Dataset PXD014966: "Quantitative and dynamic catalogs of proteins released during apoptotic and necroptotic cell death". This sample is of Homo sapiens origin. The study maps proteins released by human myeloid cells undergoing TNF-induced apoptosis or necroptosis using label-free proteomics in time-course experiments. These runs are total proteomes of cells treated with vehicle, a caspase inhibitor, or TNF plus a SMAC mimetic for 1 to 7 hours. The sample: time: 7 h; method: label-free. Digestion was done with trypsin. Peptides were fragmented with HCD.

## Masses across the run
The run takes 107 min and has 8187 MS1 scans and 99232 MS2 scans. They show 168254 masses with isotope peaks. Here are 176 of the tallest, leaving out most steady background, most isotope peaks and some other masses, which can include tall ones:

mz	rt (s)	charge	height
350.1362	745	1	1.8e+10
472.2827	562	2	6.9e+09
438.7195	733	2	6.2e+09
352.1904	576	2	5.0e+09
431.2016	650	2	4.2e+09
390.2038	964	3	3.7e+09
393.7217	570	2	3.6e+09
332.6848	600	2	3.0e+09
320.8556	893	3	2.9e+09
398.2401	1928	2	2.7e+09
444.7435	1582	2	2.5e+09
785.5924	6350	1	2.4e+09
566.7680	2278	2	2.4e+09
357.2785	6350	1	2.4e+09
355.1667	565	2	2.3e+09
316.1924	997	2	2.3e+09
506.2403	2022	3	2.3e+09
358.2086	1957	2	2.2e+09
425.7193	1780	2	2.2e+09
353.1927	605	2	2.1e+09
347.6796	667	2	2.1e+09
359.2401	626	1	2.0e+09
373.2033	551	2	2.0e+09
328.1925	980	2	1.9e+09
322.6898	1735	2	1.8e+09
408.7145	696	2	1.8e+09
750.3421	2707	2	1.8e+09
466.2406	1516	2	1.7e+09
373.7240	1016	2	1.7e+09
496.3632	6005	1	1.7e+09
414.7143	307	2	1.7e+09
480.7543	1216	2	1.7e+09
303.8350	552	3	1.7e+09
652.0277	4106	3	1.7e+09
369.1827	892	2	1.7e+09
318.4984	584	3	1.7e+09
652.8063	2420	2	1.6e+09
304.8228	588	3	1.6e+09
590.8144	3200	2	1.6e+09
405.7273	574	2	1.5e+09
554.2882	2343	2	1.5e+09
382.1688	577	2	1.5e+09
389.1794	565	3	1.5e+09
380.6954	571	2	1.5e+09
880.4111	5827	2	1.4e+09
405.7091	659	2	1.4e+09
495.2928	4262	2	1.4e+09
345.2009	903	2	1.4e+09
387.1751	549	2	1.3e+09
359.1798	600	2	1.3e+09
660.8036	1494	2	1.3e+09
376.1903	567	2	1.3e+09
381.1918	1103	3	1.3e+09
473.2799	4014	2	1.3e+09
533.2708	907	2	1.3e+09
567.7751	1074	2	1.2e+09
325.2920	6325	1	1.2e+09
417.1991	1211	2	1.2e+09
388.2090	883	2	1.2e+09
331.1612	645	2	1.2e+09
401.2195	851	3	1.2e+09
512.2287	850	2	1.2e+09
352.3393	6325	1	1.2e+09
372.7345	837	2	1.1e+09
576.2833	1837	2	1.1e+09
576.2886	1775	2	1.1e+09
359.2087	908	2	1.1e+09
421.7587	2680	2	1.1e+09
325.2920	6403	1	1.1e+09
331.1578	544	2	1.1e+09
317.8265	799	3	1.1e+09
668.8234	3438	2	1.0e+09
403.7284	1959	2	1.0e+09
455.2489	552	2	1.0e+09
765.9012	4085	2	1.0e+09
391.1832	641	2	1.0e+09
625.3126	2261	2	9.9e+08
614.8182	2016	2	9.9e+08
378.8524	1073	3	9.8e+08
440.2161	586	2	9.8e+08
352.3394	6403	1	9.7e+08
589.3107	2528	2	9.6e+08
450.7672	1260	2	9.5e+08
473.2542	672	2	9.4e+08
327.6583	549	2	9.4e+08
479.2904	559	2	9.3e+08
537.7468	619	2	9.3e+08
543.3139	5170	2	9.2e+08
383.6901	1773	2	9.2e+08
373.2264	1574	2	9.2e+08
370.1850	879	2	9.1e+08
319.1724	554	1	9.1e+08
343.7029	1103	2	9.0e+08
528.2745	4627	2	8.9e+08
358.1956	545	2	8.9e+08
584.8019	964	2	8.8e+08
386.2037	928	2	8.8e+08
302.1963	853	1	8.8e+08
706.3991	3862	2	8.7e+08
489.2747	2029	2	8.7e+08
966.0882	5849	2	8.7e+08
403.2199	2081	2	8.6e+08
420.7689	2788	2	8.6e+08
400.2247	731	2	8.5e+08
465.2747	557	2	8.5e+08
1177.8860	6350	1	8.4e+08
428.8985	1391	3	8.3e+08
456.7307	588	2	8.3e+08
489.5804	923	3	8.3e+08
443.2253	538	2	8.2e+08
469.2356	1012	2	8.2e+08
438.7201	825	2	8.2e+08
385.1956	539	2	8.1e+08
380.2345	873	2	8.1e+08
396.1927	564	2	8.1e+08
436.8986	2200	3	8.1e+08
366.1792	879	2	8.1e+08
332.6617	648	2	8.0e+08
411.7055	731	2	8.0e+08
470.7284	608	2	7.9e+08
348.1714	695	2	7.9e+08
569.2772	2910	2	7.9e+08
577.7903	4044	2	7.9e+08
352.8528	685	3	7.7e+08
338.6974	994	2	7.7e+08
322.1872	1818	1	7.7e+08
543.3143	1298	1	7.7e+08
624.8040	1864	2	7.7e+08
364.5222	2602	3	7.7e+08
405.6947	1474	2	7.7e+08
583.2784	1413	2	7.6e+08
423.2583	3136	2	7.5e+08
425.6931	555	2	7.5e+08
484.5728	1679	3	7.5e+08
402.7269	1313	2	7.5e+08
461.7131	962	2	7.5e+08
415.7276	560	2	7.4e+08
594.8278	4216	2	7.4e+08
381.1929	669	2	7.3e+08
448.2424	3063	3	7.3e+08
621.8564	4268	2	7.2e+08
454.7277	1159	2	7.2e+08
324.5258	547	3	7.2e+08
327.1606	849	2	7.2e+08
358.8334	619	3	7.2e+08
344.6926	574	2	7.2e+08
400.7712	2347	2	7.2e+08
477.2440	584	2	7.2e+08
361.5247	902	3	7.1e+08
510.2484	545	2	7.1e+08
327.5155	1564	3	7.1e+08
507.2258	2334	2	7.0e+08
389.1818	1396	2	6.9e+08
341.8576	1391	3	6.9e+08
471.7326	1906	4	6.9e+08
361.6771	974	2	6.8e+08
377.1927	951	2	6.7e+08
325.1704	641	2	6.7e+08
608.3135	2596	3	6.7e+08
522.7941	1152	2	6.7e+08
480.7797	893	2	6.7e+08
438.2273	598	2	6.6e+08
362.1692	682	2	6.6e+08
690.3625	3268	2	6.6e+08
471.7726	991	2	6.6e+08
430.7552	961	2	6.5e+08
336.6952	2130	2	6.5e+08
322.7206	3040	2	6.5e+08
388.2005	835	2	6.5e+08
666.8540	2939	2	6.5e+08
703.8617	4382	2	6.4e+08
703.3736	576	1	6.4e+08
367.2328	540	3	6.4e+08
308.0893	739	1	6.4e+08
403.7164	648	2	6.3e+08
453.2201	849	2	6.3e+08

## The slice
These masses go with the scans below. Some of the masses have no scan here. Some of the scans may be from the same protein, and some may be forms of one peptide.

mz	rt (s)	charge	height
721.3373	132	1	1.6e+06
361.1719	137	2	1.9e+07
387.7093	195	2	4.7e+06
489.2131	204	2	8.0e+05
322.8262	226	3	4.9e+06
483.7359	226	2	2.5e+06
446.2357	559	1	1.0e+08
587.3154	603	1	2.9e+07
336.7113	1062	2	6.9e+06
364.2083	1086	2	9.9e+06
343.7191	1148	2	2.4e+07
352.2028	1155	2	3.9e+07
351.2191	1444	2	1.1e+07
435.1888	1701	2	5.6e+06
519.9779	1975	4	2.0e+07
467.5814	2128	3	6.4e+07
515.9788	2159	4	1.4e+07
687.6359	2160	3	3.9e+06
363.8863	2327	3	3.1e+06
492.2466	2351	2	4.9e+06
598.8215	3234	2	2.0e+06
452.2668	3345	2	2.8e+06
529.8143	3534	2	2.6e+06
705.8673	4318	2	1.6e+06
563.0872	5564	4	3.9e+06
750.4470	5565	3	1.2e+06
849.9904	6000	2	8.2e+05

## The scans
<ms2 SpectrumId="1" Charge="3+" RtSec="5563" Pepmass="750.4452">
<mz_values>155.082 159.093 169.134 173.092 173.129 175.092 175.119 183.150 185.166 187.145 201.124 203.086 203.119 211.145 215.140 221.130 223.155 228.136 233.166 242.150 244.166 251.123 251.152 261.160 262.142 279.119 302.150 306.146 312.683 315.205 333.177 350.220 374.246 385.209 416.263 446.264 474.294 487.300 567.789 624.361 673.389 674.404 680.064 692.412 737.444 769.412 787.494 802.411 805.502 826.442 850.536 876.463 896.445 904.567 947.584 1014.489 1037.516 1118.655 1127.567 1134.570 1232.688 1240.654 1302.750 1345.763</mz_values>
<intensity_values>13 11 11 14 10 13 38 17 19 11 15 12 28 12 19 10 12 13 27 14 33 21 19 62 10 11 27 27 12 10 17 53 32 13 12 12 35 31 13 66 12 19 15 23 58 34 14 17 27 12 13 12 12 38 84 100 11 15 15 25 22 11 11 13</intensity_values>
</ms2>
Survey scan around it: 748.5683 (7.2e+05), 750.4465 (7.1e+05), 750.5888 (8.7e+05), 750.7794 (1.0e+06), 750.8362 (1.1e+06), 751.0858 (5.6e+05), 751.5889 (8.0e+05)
Fragment ions: {"y1": 175.12, "y3": 416.26, "y4": 487.30, "y5": 624.36, "y5^2": 312.68, "y6": 737.44, "y7": 850.54, "y8": 947.58, "y8^2": 474.29, "y10": 1118.66, "y11": 1232.69, "y12": 1345.76, "y12^2": 673.39, "b3": 350.22, "b6": 692.41, "b7": 805.50, "b8": 904.57, "b12": 1302.75, "b6-18": 674.40, "b7-18": 787.49, "a2": 185.17, "int PL-28": 183.15, "int TL-28": 187.15, "int PL": 211.15, "int TL": 215.14, "int HL-28": 223.16, "int LN": 228.14, "int LQ": 242.15, "int HL": 251.15}
Ranking: {"LVHLQTLVLNGNPLLHAQLR": 0.99}
Probably co-isolated: FLLLPDAEAQLDR [z=2] - b2 261.16, b3 374.25, y7 802.41, y9 1014.49, y10 1127.57, y11 1240.65

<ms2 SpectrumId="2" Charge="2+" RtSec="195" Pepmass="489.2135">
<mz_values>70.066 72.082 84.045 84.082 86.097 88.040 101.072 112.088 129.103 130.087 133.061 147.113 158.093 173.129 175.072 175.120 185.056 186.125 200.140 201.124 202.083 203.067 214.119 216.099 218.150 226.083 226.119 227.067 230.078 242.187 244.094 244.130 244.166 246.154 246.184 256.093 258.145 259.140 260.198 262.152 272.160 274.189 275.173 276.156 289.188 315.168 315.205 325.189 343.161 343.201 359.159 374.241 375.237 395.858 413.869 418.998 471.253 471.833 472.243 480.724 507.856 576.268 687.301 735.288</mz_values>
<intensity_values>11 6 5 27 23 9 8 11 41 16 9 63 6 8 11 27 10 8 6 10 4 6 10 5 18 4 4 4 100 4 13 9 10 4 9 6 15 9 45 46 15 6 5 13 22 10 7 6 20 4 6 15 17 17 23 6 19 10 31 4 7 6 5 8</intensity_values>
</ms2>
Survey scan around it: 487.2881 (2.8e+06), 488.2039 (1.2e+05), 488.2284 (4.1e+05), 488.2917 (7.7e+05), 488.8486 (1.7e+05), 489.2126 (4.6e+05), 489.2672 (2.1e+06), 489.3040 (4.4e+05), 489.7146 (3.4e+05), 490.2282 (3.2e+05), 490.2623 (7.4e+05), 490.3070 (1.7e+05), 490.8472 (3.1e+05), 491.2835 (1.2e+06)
Fragment ions: {"y1": 147.11, "y2": 218.15, "y5": 576.27, "b2": 203.07, "y1-18": 129.10, "y1-17": 130.09, "y2-18": 200.14, "y2-17": 201.12, "y6-17": 687.30, "b2-18": 185.06, "b3-18": 256.09, "a1": 88.04, "a2": 175.07, "imm. Q-17": 84.05, "imm. K-17": 84.08, "imm. Q": 101.07}
Ranking: {"DSAQDDQAK": 0.99}

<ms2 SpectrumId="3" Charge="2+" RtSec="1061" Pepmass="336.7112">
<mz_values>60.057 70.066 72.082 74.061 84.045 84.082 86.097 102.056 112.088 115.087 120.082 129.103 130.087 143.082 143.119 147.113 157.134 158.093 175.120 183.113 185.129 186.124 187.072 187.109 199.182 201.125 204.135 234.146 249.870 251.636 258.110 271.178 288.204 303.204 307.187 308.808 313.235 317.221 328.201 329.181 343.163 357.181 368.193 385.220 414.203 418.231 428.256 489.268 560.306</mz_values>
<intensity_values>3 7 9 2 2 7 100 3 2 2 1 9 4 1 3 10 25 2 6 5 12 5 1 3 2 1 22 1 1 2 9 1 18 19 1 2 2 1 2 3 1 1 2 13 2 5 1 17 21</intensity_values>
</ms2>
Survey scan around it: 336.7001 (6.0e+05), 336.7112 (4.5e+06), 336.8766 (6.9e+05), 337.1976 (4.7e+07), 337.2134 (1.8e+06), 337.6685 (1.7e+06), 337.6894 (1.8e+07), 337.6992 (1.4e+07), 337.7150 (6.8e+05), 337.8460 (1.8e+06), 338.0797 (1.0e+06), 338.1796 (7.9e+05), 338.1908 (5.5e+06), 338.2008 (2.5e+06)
Fragment ions: {"y1": 175.12, "y2": 288.20, "b2": 186.12, "b4": 328.20, "b5": 385.22, "y1-17": 158.09, "y2-17": 271.18, "b5-17": 368.19, "imm. K-17": 84.08, "imm. L/I": 86.10, "imm. R-17": 112.09}
Ranking: {"KGAAGLR": 0.90}

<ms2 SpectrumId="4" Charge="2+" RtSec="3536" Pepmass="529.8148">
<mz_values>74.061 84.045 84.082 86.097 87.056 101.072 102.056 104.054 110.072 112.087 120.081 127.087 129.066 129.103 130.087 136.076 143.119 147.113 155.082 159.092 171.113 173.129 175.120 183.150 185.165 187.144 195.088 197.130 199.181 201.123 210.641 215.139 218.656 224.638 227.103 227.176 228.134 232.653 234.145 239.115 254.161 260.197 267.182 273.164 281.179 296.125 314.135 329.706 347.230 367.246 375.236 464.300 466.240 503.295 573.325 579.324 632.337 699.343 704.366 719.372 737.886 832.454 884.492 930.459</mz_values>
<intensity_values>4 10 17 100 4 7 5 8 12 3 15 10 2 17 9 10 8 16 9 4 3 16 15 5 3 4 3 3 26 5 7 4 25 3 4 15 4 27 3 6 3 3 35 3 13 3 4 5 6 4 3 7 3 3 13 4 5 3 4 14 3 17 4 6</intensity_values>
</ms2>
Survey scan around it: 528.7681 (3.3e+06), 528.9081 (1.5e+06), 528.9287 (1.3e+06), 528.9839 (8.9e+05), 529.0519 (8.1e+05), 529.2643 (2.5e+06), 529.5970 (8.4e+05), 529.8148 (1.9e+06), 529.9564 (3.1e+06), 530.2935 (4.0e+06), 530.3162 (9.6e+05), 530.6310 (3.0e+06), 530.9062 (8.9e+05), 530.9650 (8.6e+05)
Fragment ions: {"y1": 175.12, "y3": 375.24, "y4": 503.30, "y5": 632.34, "y6": 719.37, "y7": 832.45, "b2": 227.18, "a2": 199.18, "imm. E-18": 84.05, "imm. L/I": 86.10, "imm. Q": 101.07, "imm. E": 102.06, "imm. R-17": 112.09}
Ranking: {"LLLSEQLSR": 0.99}
Probably co-isolated: LPRPPPPEMPESLK [z=3] - y1 147.11, y2 260.20, y3 347.23, b3 367.25, b4 464.30, y5 573.33, y6 704.37, y8 930.46

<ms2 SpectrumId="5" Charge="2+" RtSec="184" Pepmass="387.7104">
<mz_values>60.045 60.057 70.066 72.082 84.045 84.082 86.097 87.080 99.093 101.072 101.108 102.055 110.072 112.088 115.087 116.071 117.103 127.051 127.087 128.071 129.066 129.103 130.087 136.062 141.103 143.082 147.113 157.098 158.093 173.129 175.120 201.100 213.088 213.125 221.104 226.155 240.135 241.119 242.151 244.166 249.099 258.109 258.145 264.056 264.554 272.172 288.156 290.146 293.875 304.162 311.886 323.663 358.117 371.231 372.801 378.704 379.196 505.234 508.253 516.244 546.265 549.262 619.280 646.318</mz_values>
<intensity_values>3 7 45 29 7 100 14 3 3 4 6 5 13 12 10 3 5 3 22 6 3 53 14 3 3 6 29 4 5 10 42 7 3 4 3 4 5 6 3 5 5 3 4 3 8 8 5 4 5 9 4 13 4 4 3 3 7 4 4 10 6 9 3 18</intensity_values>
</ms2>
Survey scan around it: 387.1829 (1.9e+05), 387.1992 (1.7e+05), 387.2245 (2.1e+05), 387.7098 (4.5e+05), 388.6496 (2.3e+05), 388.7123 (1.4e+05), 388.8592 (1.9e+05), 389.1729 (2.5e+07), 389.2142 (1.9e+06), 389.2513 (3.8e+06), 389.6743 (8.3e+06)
Fragment ions: {"y1": 175.12, "y2": 304.16, "y5": 549.26, "y6": 646.32, "y6^2": 323.66, "b2": 226.16, "y1-17": 158.09, "a1": 101.11, "parent-18^2": 378.70, "parent-17^2": 379.20, "imm. S": 60.05, "imm. P": 70.07, "imm. E-18": 84.05, "imm. K-17": 84.08, "imm. E": 102.06, "imm. R-17": 112.09}
Ranking: {"KPSASER": 0.90}

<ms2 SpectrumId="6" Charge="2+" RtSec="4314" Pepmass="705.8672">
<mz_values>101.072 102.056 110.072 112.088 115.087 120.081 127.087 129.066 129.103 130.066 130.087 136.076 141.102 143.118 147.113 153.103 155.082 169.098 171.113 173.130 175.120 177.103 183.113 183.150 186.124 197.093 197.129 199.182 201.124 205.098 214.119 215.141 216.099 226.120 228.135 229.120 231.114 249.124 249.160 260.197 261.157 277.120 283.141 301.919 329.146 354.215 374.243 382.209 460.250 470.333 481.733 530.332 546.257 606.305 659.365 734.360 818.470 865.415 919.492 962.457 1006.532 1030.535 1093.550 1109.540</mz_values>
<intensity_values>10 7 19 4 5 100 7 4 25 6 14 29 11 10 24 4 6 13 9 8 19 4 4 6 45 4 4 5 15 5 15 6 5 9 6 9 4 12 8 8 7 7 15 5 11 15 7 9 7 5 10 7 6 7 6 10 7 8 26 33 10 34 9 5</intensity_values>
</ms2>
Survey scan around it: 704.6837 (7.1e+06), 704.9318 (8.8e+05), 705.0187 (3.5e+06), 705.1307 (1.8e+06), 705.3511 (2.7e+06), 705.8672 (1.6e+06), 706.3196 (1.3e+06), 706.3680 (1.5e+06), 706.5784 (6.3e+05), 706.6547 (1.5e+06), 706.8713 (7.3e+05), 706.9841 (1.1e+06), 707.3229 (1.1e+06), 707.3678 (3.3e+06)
Fragment ions: {"y1": 147.11, "y2": 261.16, "y3": 374.24, "y5": 530.33, "y6": 659.37, "y8": 919.49, "y8^2": 460.25, "y9": 1006.53, "y10": 1093.55, "b2": 171.11, "y1-18": 129.10, "y1-17": 130.09, "b2-18": 153.10, "b7-18": 734.36, "a2": 143.12, "int PYEGV": 546.26, "imm. E": 102.06, "imm. F": 120.08, "imm. Y": 136.08}
Ranking: {"LGFSSPYEGVLNK": 0.99}

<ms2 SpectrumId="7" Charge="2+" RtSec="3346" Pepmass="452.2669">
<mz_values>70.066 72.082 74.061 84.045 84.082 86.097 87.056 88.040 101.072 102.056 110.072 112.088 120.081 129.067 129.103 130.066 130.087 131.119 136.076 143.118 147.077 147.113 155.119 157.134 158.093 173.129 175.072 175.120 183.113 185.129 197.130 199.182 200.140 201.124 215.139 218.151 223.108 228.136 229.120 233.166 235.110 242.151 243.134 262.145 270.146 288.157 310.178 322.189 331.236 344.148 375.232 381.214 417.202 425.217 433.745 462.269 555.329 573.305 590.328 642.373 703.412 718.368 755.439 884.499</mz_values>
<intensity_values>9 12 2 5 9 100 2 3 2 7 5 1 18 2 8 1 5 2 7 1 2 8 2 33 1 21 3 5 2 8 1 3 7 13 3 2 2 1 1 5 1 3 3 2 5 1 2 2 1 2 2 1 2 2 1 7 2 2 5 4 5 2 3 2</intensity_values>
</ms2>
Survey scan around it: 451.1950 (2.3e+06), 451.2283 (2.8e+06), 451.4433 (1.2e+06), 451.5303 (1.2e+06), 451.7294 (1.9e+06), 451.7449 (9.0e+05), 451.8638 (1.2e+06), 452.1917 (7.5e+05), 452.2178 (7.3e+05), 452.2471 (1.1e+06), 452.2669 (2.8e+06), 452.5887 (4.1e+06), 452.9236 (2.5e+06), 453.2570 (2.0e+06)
Fragment ions: {"y1": 175.12, "y3": 375.23, "y4": 462.27, "y5": 590.33, "y6": 703.41, "b2": 201.12, "y1-17": 158.09, "y5-17": 573.31, "b2-18": 183.11, "a2": 173.13, "int LQ": 242.15, "int SLS-18": 270.15, "int SLS": 288.16, "imm. Q-17": 84.05, "imm. L/I": 86.10, "imm. Q": 101.07, "imm. R-17": 112.09}
Ranking: {"SLLQSLSR": 0.99}

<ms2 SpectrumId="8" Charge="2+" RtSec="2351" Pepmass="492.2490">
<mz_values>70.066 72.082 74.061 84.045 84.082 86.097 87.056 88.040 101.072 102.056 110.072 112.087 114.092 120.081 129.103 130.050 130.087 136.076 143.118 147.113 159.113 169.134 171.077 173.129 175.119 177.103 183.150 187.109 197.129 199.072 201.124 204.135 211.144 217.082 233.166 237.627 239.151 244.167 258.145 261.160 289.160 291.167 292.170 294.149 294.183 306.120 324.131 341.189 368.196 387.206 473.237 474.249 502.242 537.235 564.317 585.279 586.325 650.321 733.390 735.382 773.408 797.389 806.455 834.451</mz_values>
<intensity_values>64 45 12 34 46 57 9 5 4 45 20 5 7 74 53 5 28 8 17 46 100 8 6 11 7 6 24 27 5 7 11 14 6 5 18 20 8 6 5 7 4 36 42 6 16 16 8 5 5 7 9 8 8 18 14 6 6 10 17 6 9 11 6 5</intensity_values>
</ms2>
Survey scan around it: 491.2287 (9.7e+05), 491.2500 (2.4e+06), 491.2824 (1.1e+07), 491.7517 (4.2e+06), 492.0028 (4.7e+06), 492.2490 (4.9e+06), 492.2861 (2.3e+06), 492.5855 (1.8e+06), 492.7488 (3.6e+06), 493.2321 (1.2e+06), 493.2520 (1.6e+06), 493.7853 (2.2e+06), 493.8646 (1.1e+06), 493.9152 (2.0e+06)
Fragment ions: {"y1": 147.11, "y2": 294.15, "y4": 537.24, "y5": 650.32, "y6": 797.39, "b2": 187.11, "y1-18": 129.10, "y1-17": 130.09, "y4-64": 473.24, "y5-64": 586.33, "y6-64": 733.39, "a2": 159.11, "imm. V": 72.08, "imm. Q-17": 84.05, "imm. K-17": 84.08, "imm. L/I": 86.10, "imm. D": 88.04, "imm. Q": 101.07, "imm. F": 120.08}
Ranking: {"SVFLDQM[Oxidation]K": 0.99}

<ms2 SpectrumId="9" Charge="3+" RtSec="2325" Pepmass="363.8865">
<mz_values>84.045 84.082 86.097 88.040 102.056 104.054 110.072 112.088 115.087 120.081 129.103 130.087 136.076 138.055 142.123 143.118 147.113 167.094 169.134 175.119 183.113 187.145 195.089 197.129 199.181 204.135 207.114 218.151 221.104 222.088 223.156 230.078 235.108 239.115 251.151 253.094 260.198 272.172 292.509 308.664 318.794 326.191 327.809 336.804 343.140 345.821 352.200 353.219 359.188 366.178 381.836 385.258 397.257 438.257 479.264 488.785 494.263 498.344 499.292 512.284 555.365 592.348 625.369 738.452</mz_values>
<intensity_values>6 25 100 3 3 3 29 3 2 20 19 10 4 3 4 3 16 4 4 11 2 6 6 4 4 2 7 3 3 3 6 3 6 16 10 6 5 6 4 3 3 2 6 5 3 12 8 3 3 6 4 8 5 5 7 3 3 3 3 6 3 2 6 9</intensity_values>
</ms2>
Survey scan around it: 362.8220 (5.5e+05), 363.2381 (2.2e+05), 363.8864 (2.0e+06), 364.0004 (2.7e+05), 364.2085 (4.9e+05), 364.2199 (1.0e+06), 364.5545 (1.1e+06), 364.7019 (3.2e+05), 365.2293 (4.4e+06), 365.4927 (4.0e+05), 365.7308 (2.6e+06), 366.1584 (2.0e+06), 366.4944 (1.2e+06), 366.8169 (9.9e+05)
Fragment ions: {"y1": 147.11, "y2": 260.20, "y3": 397.26, "y4": 512.28, "y5": 625.37, "y6": 738.45, "y7^2": 438.26, "y7^3": 292.51, "y8^2": 488.79, "y8^3": 326.19, "b3": 352.20, "y1-18": 129.10, "y1-17": 130.09, "b2-18": 197.13, "a2": 187.15, "int TH-18": 221.10, "int HL-28": 223.16, "int TH": 239.12, "int HL": 251.15, "int DH": 253.09, "int IDH": 366.18, "int HLID": 479.26, "imm. K-17": 84.08, "imm. L/I": 86.10, "imm. D": 88.04, "imm. H": 110.07}
Ranking: {"LTHLIDHLK": 0.99}

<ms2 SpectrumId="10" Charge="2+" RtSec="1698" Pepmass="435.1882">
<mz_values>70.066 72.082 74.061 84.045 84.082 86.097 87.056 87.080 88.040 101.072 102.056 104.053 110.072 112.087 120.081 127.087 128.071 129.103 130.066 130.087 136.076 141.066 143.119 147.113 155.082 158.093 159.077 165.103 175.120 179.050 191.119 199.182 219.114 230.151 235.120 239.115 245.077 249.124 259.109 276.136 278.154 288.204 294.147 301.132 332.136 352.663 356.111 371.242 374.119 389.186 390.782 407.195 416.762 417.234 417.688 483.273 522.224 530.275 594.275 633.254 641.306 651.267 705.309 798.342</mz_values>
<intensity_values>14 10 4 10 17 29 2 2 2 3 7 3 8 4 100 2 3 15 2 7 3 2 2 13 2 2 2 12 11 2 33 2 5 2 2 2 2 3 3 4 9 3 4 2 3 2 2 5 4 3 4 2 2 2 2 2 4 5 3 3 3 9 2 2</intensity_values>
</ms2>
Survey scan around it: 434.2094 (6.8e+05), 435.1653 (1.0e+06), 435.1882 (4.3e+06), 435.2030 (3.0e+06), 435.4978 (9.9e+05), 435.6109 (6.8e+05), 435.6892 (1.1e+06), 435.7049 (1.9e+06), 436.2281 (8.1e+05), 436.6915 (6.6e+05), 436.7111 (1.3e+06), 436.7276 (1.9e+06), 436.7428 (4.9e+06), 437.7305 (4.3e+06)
Fragment ions: {"y1": 147.11, "y2": 278.15, "y3": 407.20, "y4": 522.22, "y5": 651.27, "y6": 798.34, "b2": 219.11, "y1-18": 129.10, "y1-17": 130.09, "y3-18": 389.19, "y5-18": 633.25, "a2": 191.12, "int ED": 245.08, "int EDE-18": 356.11, "int EDE": 374.12, "imm. E-18": 84.05, "imm. K-17": 84.08, "imm. D": 88.04, "imm. E": 102.06, "imm. M": 104.05, "imm. F": 120.08}
Ranking: {"AFEDEMK": 0.99}

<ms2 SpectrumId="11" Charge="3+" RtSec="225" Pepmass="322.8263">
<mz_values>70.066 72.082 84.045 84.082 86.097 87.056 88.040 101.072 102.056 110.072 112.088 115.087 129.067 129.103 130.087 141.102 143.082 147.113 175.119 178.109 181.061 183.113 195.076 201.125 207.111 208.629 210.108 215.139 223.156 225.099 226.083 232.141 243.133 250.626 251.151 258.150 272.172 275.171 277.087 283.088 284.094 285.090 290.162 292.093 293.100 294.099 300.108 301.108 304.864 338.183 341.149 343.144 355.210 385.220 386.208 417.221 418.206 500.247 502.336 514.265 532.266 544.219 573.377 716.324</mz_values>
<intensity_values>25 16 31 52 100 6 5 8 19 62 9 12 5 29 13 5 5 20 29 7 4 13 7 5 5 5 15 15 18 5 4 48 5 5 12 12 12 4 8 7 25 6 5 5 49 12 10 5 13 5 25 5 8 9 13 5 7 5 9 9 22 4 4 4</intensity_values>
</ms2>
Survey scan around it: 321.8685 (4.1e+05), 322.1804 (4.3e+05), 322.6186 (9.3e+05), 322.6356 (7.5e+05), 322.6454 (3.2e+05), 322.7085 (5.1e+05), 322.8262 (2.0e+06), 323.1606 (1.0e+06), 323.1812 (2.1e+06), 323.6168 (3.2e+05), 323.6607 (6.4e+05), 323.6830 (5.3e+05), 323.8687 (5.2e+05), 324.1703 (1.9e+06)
Fragment ions: {"y1": 147.11, "y3^2": 207.11, "y4": 500.25, "y4^2": 250.63, "y6": 716.32, "b2": 251.15, "b3": 338.18, "y1-18": 129.10, "y1-17": 130.09, "a2": 223.16, "imm. E-18": 84.05, "imm. K-17": 84.08, "imm. L/I": 86.10, "imm. E": 102.06, "imm. H": 110.07}
Ranking: {"HISESHEK": 0.99}

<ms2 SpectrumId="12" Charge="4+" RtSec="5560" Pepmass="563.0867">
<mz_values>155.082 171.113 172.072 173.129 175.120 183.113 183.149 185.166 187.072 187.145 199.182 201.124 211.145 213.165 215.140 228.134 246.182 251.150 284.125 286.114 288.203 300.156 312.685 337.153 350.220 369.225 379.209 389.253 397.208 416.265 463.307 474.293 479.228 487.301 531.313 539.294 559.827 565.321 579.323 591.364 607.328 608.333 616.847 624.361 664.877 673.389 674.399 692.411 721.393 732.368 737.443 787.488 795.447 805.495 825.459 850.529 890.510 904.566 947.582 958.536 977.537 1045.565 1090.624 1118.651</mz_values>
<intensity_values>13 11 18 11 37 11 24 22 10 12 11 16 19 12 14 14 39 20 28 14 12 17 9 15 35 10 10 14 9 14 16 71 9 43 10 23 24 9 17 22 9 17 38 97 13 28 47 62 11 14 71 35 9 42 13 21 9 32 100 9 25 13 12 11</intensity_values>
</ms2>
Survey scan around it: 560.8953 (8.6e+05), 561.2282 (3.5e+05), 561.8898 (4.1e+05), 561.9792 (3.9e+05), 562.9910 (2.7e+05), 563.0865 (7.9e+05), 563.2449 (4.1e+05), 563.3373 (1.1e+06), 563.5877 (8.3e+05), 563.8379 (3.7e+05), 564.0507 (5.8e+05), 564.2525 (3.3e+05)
Same neutral mass as scan 1, at another charge and at about the same time. Recurring here: scan 1's y5, y5^2, y6, y7, y8, y8^2, y10 and y12^2.
Fragment ions: {"y1": 175.12, "y2": 288.20, "y3": 416.27, "y4": 487.30, "y5": 624.36, "y5^2": 312.69, "y6": 737.44, "y6^2": 369.23, "y7": 850.53, "y8": 947.58, "y8^2": 474.29, "y9^2": 531.31, "y10": 1118.65, "y10^2": 559.83, "y11^2": 616.85, "y12^2": 673.39, "b3": 350.22, "b4": 463.31, "b5": 591.36, "b6": 692.41, "b7": 805.50, "b8": 904.57, "y5-17": 607.33, "y11-17^2": 608.33, "y12-17^2": 664.88, "b6-18": 674.40, "b7-18": 787.49, "a2": 185.17, "int NG": 172.07, "int PL-28": 183.15, "int TL-28": 187.15, "int PL": 211.15, "int TL": 215.14, "int LN": 228.13, "int HL": 251.15, "int NGN": 286.11, "int HLQ": 379.21}
Ranking: {"LVHLQTLVLNGNPLLHAQLR": 0.99}

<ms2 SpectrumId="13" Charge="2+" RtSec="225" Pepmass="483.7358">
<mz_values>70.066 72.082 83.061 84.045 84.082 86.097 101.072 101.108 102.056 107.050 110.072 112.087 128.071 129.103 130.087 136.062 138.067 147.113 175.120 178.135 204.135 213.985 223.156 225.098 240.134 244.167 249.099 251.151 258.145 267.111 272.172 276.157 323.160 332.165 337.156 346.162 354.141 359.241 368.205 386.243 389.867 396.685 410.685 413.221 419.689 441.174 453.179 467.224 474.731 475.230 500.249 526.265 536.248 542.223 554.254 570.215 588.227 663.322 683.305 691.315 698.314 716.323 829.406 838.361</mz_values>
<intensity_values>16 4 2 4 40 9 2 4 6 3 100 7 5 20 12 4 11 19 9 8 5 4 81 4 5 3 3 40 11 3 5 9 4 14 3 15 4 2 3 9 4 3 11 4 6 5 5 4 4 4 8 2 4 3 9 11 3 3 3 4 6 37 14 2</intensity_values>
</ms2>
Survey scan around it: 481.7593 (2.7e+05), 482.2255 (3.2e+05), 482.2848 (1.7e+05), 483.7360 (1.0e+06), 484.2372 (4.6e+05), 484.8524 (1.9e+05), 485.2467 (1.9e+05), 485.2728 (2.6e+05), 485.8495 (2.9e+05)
The same neutral mass as scan 11, in a different charge state and at about the same time. Recurring here: that scan's b2, y1, y4 and y6.
Fragment ions: {"y1": 147.11, "y2": 276.16, "y3": 413.22, "y4": 500.25, "y6": 716.32, "y7": 829.41, "b2": 251.15, "b4": 467.22, "b5": 554.25, "b6": 691.32, "b6^2": 346.16, "b7^2": 410.69, "y1-18": 129.10, "y1-17": 130.09, "y2-18": 258.15, "y6-18": 698.31, "b5-18": 536.25, "b6-18^2": 337.16, "a2": 223.16, "a5": 526.27, "a6": 663.32, "parent-18^2": 474.73, "parent-17^2": 475.23, "int SH": 225.10, "int HE-18": 249.10, "int HE": 267.11, "int ESH": 354.14, "int SESH": 441.17, "imm. E-18": 84.05, "imm. K-17": 84.08, "imm. L/I": 86.10, "imm. K": 101.11, "imm. E": 102.06, "imm. H": 110.07}
Ranking: {"HISESHEK": 0.99}

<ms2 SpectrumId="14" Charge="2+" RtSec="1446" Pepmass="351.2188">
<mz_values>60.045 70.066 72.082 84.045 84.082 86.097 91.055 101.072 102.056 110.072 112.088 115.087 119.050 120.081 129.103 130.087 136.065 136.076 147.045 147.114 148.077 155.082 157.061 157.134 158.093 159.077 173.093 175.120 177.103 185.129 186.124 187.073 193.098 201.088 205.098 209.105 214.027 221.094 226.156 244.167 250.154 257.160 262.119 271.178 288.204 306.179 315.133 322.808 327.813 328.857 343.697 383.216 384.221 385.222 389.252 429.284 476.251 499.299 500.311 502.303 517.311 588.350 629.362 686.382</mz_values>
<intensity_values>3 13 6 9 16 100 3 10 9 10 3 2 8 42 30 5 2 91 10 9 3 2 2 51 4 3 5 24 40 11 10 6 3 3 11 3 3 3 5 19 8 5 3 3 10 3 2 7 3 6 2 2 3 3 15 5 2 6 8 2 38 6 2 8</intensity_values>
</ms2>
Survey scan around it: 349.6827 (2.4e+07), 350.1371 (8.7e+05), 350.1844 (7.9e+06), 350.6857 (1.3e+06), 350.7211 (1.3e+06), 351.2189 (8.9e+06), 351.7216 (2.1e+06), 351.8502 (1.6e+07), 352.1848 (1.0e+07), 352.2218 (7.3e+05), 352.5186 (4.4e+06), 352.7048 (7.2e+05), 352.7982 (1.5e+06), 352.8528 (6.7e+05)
Fragment ions: {"y1": 175.12, "y2": 288.20, "y3": 389.25, "y5": 517.31, "y6": 588.35, "b2": 185.13, "y1-17": 158.09, "y2-17": 271.18, "y5-18": 499.30, "y5-18^2": 250.15, "a2": 157.13, "imm. L/I": 86.10, "imm. R-17": 112.09}
Ranking: {"IAAGTLR": 0.95}

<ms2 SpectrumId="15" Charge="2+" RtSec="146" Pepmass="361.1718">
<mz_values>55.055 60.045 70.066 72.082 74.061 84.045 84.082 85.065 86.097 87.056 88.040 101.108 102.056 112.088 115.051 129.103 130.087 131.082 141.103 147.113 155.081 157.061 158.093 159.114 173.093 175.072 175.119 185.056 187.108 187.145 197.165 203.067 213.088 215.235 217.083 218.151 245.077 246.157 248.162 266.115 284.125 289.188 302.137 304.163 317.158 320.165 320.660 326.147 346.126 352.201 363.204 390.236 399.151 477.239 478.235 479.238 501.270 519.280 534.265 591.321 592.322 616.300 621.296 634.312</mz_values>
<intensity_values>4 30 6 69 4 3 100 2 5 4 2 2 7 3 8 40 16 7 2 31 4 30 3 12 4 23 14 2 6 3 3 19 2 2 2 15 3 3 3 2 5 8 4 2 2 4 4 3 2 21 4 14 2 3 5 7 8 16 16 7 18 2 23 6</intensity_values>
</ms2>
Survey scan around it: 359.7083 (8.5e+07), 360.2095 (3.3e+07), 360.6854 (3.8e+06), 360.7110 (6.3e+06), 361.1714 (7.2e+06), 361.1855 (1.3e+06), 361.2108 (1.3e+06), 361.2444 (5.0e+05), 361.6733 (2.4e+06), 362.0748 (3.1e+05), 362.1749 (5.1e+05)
Fragment ions: {"y1": 147.11, "y2": 218.15, "y3": 289.19, "y4": 390.24, "y5": 519.28, "y6": 634.31, "b2": 203.07, "y1-18": 129.10, "y1-17": 130.09, "y4-17^2": 187.11, "y5-18": 501.27, "y6-18": 616.30, "b2-18": 185.06, "a1": 60.05, "a2": 175.07, "int ETA-18": 284.13, "int ETA": 302.14, "int DET": 346.13, "imm. T": 74.06, "imm. E-18": 84.05, "imm. K-17": 84.08, "imm. D": 88.04, "imm. K": 101.11, "imm. E": 102.06}
Ranking: {"SDETAAK": 0.99}

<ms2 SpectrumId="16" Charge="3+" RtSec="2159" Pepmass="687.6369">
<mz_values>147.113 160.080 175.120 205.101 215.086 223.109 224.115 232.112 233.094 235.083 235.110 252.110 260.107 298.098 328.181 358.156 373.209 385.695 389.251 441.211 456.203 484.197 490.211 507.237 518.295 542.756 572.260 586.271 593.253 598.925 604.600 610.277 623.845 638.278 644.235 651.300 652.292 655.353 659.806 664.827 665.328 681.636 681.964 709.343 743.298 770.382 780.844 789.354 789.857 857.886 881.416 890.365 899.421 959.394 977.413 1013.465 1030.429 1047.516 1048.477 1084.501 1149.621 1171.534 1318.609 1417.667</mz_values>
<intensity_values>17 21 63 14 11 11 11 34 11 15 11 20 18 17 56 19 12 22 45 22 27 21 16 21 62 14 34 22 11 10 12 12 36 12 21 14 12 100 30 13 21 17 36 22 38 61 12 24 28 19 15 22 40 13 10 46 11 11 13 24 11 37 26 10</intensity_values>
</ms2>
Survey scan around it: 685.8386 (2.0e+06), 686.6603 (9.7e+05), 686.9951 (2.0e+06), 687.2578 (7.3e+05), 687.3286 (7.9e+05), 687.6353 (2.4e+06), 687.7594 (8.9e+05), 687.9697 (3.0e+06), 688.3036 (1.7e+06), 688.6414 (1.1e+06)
Fragment ions: {"y1": 175.12, "y3": 389.25, "y4": 518.30, "y5": 655.35, "y5^2": 328.18, "y6": 770.38, "y6^2": 385.70, "y7": 899.42, "y8": 1013.47, "y8^2": 507.24, "y9": 1084.50, "y9^2": 542.76, "y10": 1171.53, "y10^2": 586.27, "y11": 1318.61, "y11^2": 659.81, "y12": 1417.67, "y12^2": 709.34, "y13^2": 789.35, "y14^2": 857.89, "y14^3": 572.26, "y15^3": 610.28, "b2": 233.09, "b4": 484.20, "b5": 644.24, "b6": 743.30, "b7": 890.37, "y7-18": 881.42, "y7-18^2": 441.21, "y11-17^2": 651.30, "y13-17^2": 780.84, "b2-18": 215.09, "b8-18": 959.39, "b9-18": 1030.43, "a2": 205.10, "a4": 456.20, "parent-18^3": 681.64, "parent-17^3": 681.96, "int NH-28": 224.12, "int C[Carbamidomethyl]V-28": 232.11, "int FS": 235.11, "int NH": 252.11, "int C[Carbamidomethyl]V": 260.11, "int HC[Carbamidomethyl]": 298.10, "y13^2 isotope": 789.86}
Ranking: {"MTNHC[Carbamidomethyl]VFSANEDHETIR": 0.99}

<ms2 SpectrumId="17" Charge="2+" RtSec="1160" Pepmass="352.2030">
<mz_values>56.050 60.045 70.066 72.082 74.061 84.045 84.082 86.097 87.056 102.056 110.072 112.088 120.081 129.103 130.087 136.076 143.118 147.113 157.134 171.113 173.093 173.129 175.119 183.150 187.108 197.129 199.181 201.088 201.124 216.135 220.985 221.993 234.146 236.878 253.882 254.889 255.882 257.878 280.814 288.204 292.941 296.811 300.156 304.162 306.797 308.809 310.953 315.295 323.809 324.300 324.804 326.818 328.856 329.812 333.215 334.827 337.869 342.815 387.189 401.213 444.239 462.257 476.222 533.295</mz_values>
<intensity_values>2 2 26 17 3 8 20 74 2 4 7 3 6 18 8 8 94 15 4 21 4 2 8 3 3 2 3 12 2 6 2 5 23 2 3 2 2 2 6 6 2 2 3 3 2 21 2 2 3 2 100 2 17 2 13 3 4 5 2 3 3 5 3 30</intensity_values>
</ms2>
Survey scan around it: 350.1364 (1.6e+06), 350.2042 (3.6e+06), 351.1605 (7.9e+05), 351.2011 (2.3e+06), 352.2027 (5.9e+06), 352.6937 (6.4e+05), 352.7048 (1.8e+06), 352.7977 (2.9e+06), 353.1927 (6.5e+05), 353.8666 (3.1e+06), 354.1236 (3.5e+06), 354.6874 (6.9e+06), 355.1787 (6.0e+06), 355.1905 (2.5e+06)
Fragment ions: {"y1": 147.11, "y2": 234.15, "y3": 333.22, "y4": 462.26, "y5": 533.30, "b2": 171.11, "y1-18": 129.10, "y1-17": 130.09, "y2-18": 216.14, "a2": 143.12, "int AE-28": 173.09, "int VS": 187.11, "int AE": 201.09, "int AEV": 300.16, "int AEVS": 387.19, "imm. S": 60.05, "imm. V": 72.08, "imm. E-18": 84.05, "imm. K-17": 84.08, "imm. L/I": 86.10, "imm. E": 102.06}
Ranking: {"GLAEVSK": 0.98}

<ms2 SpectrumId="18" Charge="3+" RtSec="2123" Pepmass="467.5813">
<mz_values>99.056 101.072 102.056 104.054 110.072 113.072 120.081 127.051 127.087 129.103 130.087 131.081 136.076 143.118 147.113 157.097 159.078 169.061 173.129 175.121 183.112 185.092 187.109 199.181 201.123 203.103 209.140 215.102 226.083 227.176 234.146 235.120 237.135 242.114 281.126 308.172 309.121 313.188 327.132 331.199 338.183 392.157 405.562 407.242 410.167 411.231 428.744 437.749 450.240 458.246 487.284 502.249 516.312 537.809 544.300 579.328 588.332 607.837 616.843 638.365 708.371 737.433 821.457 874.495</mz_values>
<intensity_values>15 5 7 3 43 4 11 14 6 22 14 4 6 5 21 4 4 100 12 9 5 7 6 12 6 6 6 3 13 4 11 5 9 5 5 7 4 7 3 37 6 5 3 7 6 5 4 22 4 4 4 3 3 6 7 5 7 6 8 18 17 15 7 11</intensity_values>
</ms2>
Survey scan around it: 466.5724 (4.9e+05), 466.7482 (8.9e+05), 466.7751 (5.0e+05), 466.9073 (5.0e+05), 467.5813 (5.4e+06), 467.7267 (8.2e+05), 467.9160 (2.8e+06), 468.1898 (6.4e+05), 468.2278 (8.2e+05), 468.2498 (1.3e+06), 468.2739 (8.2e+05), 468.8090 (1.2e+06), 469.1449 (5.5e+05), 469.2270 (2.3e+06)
Fragment ions: {"y1": 147.11, "y2": 234.15, "y3": 331.20, "y6": 638.37, "y7": 737.43, "y8": 874.50, "y8^2": 437.75, "y9^2": 487.28, "y10^2": 537.81, "y11^2": 588.33, "y12^2": 616.84, "b2": 169.06, "b3": 226.08, "b4": 327.13, "y1-18": 129.10, "y1-17": 130.09, "y3-18": 313.19, "y3-18^2": 157.10, "y8-18^2": 428.74, "y11-18^2": 579.33, "y12-18^2": 607.84, "b4-18": 309.12, "b5-18": 410.17, "int GT-28": 131.08, "int GT": 159.08, "int TV-28": 173.13, "int TV-18": 183.11, "int PS": 185.09, "int TV": 201.12, "int TT": 203.10, "int VH-28": 209.14, "int HP": 235.12, "int VH": 237.14, "int GIH": 308.17, "int TVH": 338.18, "int HVGI": 407.24, "imm. H": 110.07}
Ranking: {"AN[Ammonia-loss]GTTVHVGIHPSK": 0.75}

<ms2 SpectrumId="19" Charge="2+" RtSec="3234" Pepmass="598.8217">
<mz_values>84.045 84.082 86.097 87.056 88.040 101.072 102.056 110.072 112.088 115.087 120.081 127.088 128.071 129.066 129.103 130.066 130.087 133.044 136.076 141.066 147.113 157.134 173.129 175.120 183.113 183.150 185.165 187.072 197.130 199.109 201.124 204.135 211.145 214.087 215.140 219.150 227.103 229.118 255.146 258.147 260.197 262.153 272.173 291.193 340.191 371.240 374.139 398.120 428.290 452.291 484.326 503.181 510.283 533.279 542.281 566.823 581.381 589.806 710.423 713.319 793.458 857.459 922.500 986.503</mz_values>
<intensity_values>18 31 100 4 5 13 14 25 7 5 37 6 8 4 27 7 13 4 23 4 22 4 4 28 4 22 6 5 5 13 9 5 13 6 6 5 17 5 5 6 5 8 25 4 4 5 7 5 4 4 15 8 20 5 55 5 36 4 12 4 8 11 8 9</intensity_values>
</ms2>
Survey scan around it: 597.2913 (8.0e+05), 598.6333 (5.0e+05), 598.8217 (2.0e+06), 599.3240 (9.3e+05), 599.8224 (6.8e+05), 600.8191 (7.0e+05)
Fragment ions: {"y1": 175.12, "y2": 272.17, "y3": 371.24, "y4": 484.33, "y5": 581.38, "y5^2": 291.19, "y6": 710.42, "y7": 857.46, "y8": 986.50, "y9^2": 542.28, "b2": 211.15, "b3": 340.19, "b6": 713.32, "y2-17": 255.15, "y7-64": 793.46, "y8-64": 922.50, "y9-64^2": 510.28, "y9-18^2": 533.28, "a2": 183.15, "parent-64^2": 566.82, "int VP": 197.13, "int PE-28": 199.11, "int PE": 227.10, "int PEM[Oxidation]": 374.14, "int PEM[Oxidation]E": 503.18, "imm. E-18": 84.05, "imm. L/I": 86.10, "imm. E": 102.06, "imm. R-17": 112.09}
Ranking: {"LPEM[Oxidation]EPLVPR": 0.99}

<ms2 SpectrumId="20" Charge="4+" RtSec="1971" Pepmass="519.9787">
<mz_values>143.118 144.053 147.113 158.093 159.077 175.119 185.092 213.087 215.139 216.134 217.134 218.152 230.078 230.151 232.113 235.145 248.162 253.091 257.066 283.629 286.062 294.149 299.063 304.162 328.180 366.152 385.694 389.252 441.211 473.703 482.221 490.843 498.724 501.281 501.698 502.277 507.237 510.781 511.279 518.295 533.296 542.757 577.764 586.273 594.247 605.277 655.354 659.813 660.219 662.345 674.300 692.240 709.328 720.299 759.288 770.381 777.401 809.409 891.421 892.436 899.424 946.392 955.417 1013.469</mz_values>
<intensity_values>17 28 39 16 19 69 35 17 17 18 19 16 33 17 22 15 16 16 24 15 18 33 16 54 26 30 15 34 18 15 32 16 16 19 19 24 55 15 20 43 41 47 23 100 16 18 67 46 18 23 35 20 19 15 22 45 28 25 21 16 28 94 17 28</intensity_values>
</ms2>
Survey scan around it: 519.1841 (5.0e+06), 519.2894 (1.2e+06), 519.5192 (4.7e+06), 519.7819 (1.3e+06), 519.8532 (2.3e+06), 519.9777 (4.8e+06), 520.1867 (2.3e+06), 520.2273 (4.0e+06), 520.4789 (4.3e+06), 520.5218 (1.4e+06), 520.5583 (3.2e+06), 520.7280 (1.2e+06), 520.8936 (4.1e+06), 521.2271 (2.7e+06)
Relative to scan 16, this peptide measures about 16.00 Da heavier. Recurring here: that scan's y6, y6^2, y7, y8, y8^2, y9^2, y10^2 and y11^2. Moved by the same mass: that scan's b5 to 660.22, b6 to 759.29.
Fragment ions: {"y1": 175.12, "y3": 389.25, "y4": 518.30, "y5": 655.35, "y5^2": 328.18, "y6": 770.38, "y6^2": 385.69, "y7": 899.42, "y8": 1013.47, "y8^2": 507.24, "y9^2": 542.76, "y10^2": 586.27, "y11^2": 659.81, "b5": 660.22, "b6": 759.29, "y1-17": 158.09, "y7-18^2": 441.21, "y8-17^2": 498.72, "y10-17^2": 577.76, "b2-64": 185.09, "int SA": 159.08, "int TI": 215.14}
Ranking: {"M[Oxidation]TNHC[Carbamidomethyl]VFSANEDHETIR": 0.99}

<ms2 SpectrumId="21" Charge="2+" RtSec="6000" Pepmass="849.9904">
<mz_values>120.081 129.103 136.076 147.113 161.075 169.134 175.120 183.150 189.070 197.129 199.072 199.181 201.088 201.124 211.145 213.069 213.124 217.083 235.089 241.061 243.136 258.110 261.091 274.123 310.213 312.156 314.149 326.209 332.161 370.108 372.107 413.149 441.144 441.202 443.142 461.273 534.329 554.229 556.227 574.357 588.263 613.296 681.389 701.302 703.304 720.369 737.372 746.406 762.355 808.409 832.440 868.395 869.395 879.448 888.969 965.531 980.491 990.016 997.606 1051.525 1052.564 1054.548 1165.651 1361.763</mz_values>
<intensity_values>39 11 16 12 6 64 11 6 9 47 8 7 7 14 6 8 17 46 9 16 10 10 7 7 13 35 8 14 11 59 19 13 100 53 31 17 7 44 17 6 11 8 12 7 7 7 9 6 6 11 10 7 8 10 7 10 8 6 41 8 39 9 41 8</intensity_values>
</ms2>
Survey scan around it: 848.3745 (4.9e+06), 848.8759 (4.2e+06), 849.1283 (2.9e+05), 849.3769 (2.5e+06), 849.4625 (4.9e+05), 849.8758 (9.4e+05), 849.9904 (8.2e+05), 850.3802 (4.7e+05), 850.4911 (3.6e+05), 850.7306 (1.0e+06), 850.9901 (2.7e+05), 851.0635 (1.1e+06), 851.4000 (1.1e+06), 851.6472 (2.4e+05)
Fragment ions: {"y1": 147.11, "y4": 461.27, "y5": 574.36, "y8": 965.53, "y9": 1052.56, "y10": 1165.65, "y12": 1361.76, "y12^2": 681.39, "b5": 534.33, "y1-18": 129.10, "b8-17": 832.44, "a2": 197.13, "a3": 310.21, "imm. Y": 136.08}
Ranking: {"[Gln->pyro-Glu]-QLIPVISDYLLSNLK": 0.99}
Probably co-isolated: LC[Carbamidomethyl]YVALDFEQEMATAASSSSLEK [z=3] - b2 274.12, y7 737.37, y8 808.41, y9 879.45, y10 980.49, y11 1051.53

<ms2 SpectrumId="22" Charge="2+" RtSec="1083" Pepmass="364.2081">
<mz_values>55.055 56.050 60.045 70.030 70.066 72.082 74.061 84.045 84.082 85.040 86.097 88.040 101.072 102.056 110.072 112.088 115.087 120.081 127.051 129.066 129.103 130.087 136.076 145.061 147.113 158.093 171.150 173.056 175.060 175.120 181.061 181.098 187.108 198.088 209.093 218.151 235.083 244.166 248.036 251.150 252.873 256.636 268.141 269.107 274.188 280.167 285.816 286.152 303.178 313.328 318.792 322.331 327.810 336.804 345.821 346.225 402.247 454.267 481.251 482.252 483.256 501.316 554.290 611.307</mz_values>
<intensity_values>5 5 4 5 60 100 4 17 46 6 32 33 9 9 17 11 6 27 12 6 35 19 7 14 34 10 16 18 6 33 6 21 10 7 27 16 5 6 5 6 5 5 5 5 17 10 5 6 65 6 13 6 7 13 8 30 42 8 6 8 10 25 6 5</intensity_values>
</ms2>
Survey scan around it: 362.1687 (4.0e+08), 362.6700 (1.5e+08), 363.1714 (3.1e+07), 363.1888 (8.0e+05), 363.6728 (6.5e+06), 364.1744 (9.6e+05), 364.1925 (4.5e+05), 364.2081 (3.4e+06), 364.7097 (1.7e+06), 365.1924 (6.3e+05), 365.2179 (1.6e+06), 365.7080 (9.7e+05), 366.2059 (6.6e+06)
Fragment ions: {"y1": 175.12, "y3": 303.18, "y4": 402.25, "y5": 501.32, "y1-17": 158.09, "y3-17": 286.15, "b2-18": 209.09, "a1": 102.06, "imm. P": 70.07, "imm. V": 72.08, "imm. E-18": 84.05, "imm. R-17": 112.09}
Ranking: {"EPVVGAR": 0.99}

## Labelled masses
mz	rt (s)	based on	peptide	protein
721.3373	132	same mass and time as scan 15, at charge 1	SDETAAK	HSPB1
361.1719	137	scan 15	SDETAAK	HSPB1
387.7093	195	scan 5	KPSASER	PCM1
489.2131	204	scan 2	DSAQDDQAK	FLII
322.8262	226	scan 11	HISESHEK	PCM1
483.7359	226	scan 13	HISESHEK	PCM1
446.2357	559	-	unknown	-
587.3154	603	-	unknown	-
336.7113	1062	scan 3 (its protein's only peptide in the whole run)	KGAAGLR	RNF113B (rests on one peptide)
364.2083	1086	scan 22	EPVVGAR	CHID1
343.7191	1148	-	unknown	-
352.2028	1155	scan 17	GLAEVSK	SCPEP1
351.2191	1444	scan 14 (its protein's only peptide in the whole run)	IAAGTLR	DPH5 (rests on one peptide)
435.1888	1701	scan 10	AFEDEMK	BZW2
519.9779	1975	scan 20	M[Oxidation]TNHC[Carbamidomethyl]VFSANEDHETIR	BZW2
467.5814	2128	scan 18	AN[Ammonia-loss]GTTVHVGIHPSK (uncertain)	RPL26L1 (or a close relative), if the peptide is right
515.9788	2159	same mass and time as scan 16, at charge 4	MTNHC[Carbamidomethyl]VFSANEDHETIR	BZW2
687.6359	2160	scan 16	MTNHC[Carbamidomethyl]VFSANEDHETIR	BZW2
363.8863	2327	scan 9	LTHLIDHLK	PCM1
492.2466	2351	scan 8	SVFLDQM[Oxidation]K	BZW2
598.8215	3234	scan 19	LPEM[Oxidation]EPLVPR	PCM1
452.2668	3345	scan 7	SLLQSLSR	MYO9B
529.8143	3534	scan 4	LLLSEQLSR	HTT
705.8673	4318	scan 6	LGFSSPYEGVLNK	MYO9B
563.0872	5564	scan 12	LVHLQTLVLNGNPLLHAQLR	FLII
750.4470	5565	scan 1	LVHLQTLVLNGNPLLHAQLR	FLII
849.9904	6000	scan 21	[Gln->pyro-Glu]-QLIPVISDYLLSNLK	HTT

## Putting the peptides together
- Scans 1, 2 and 12: 2 peptides of Protein flightless-1 homolog (FLII, Q13045). These scans cover residues 173-192 and 435-443 of its 1269 residues.
- Scans 4 and 21: 2 peptides of Huntingtin (HTT, P42858). These scans cover residues 2801-2815 and 2885-2893 of its 3142 residues.
- Scans 5, 9, 11, 13 and 19: 4 peptides of Pericentriolar material 1 protein (PCM1, Q15154). These scans cover residues 239-247, 382-388, 1433-1440 and 1908-1917 of its 2024 residues.
- Scans 6 and 7: 2 peptides of Unconventional myosin-IXb (MYO9B, Q13459). These scans cover residues 762-769 and 1922-1934 of its 2157 residues.
- Scans 8, 10, 16 and 20: 3 peptides of eIF5-mimic protein 1 (BZW2, Q9Y6E2). These scans cover residues 93-109, 128-134 and 392-399 of its 419 residues.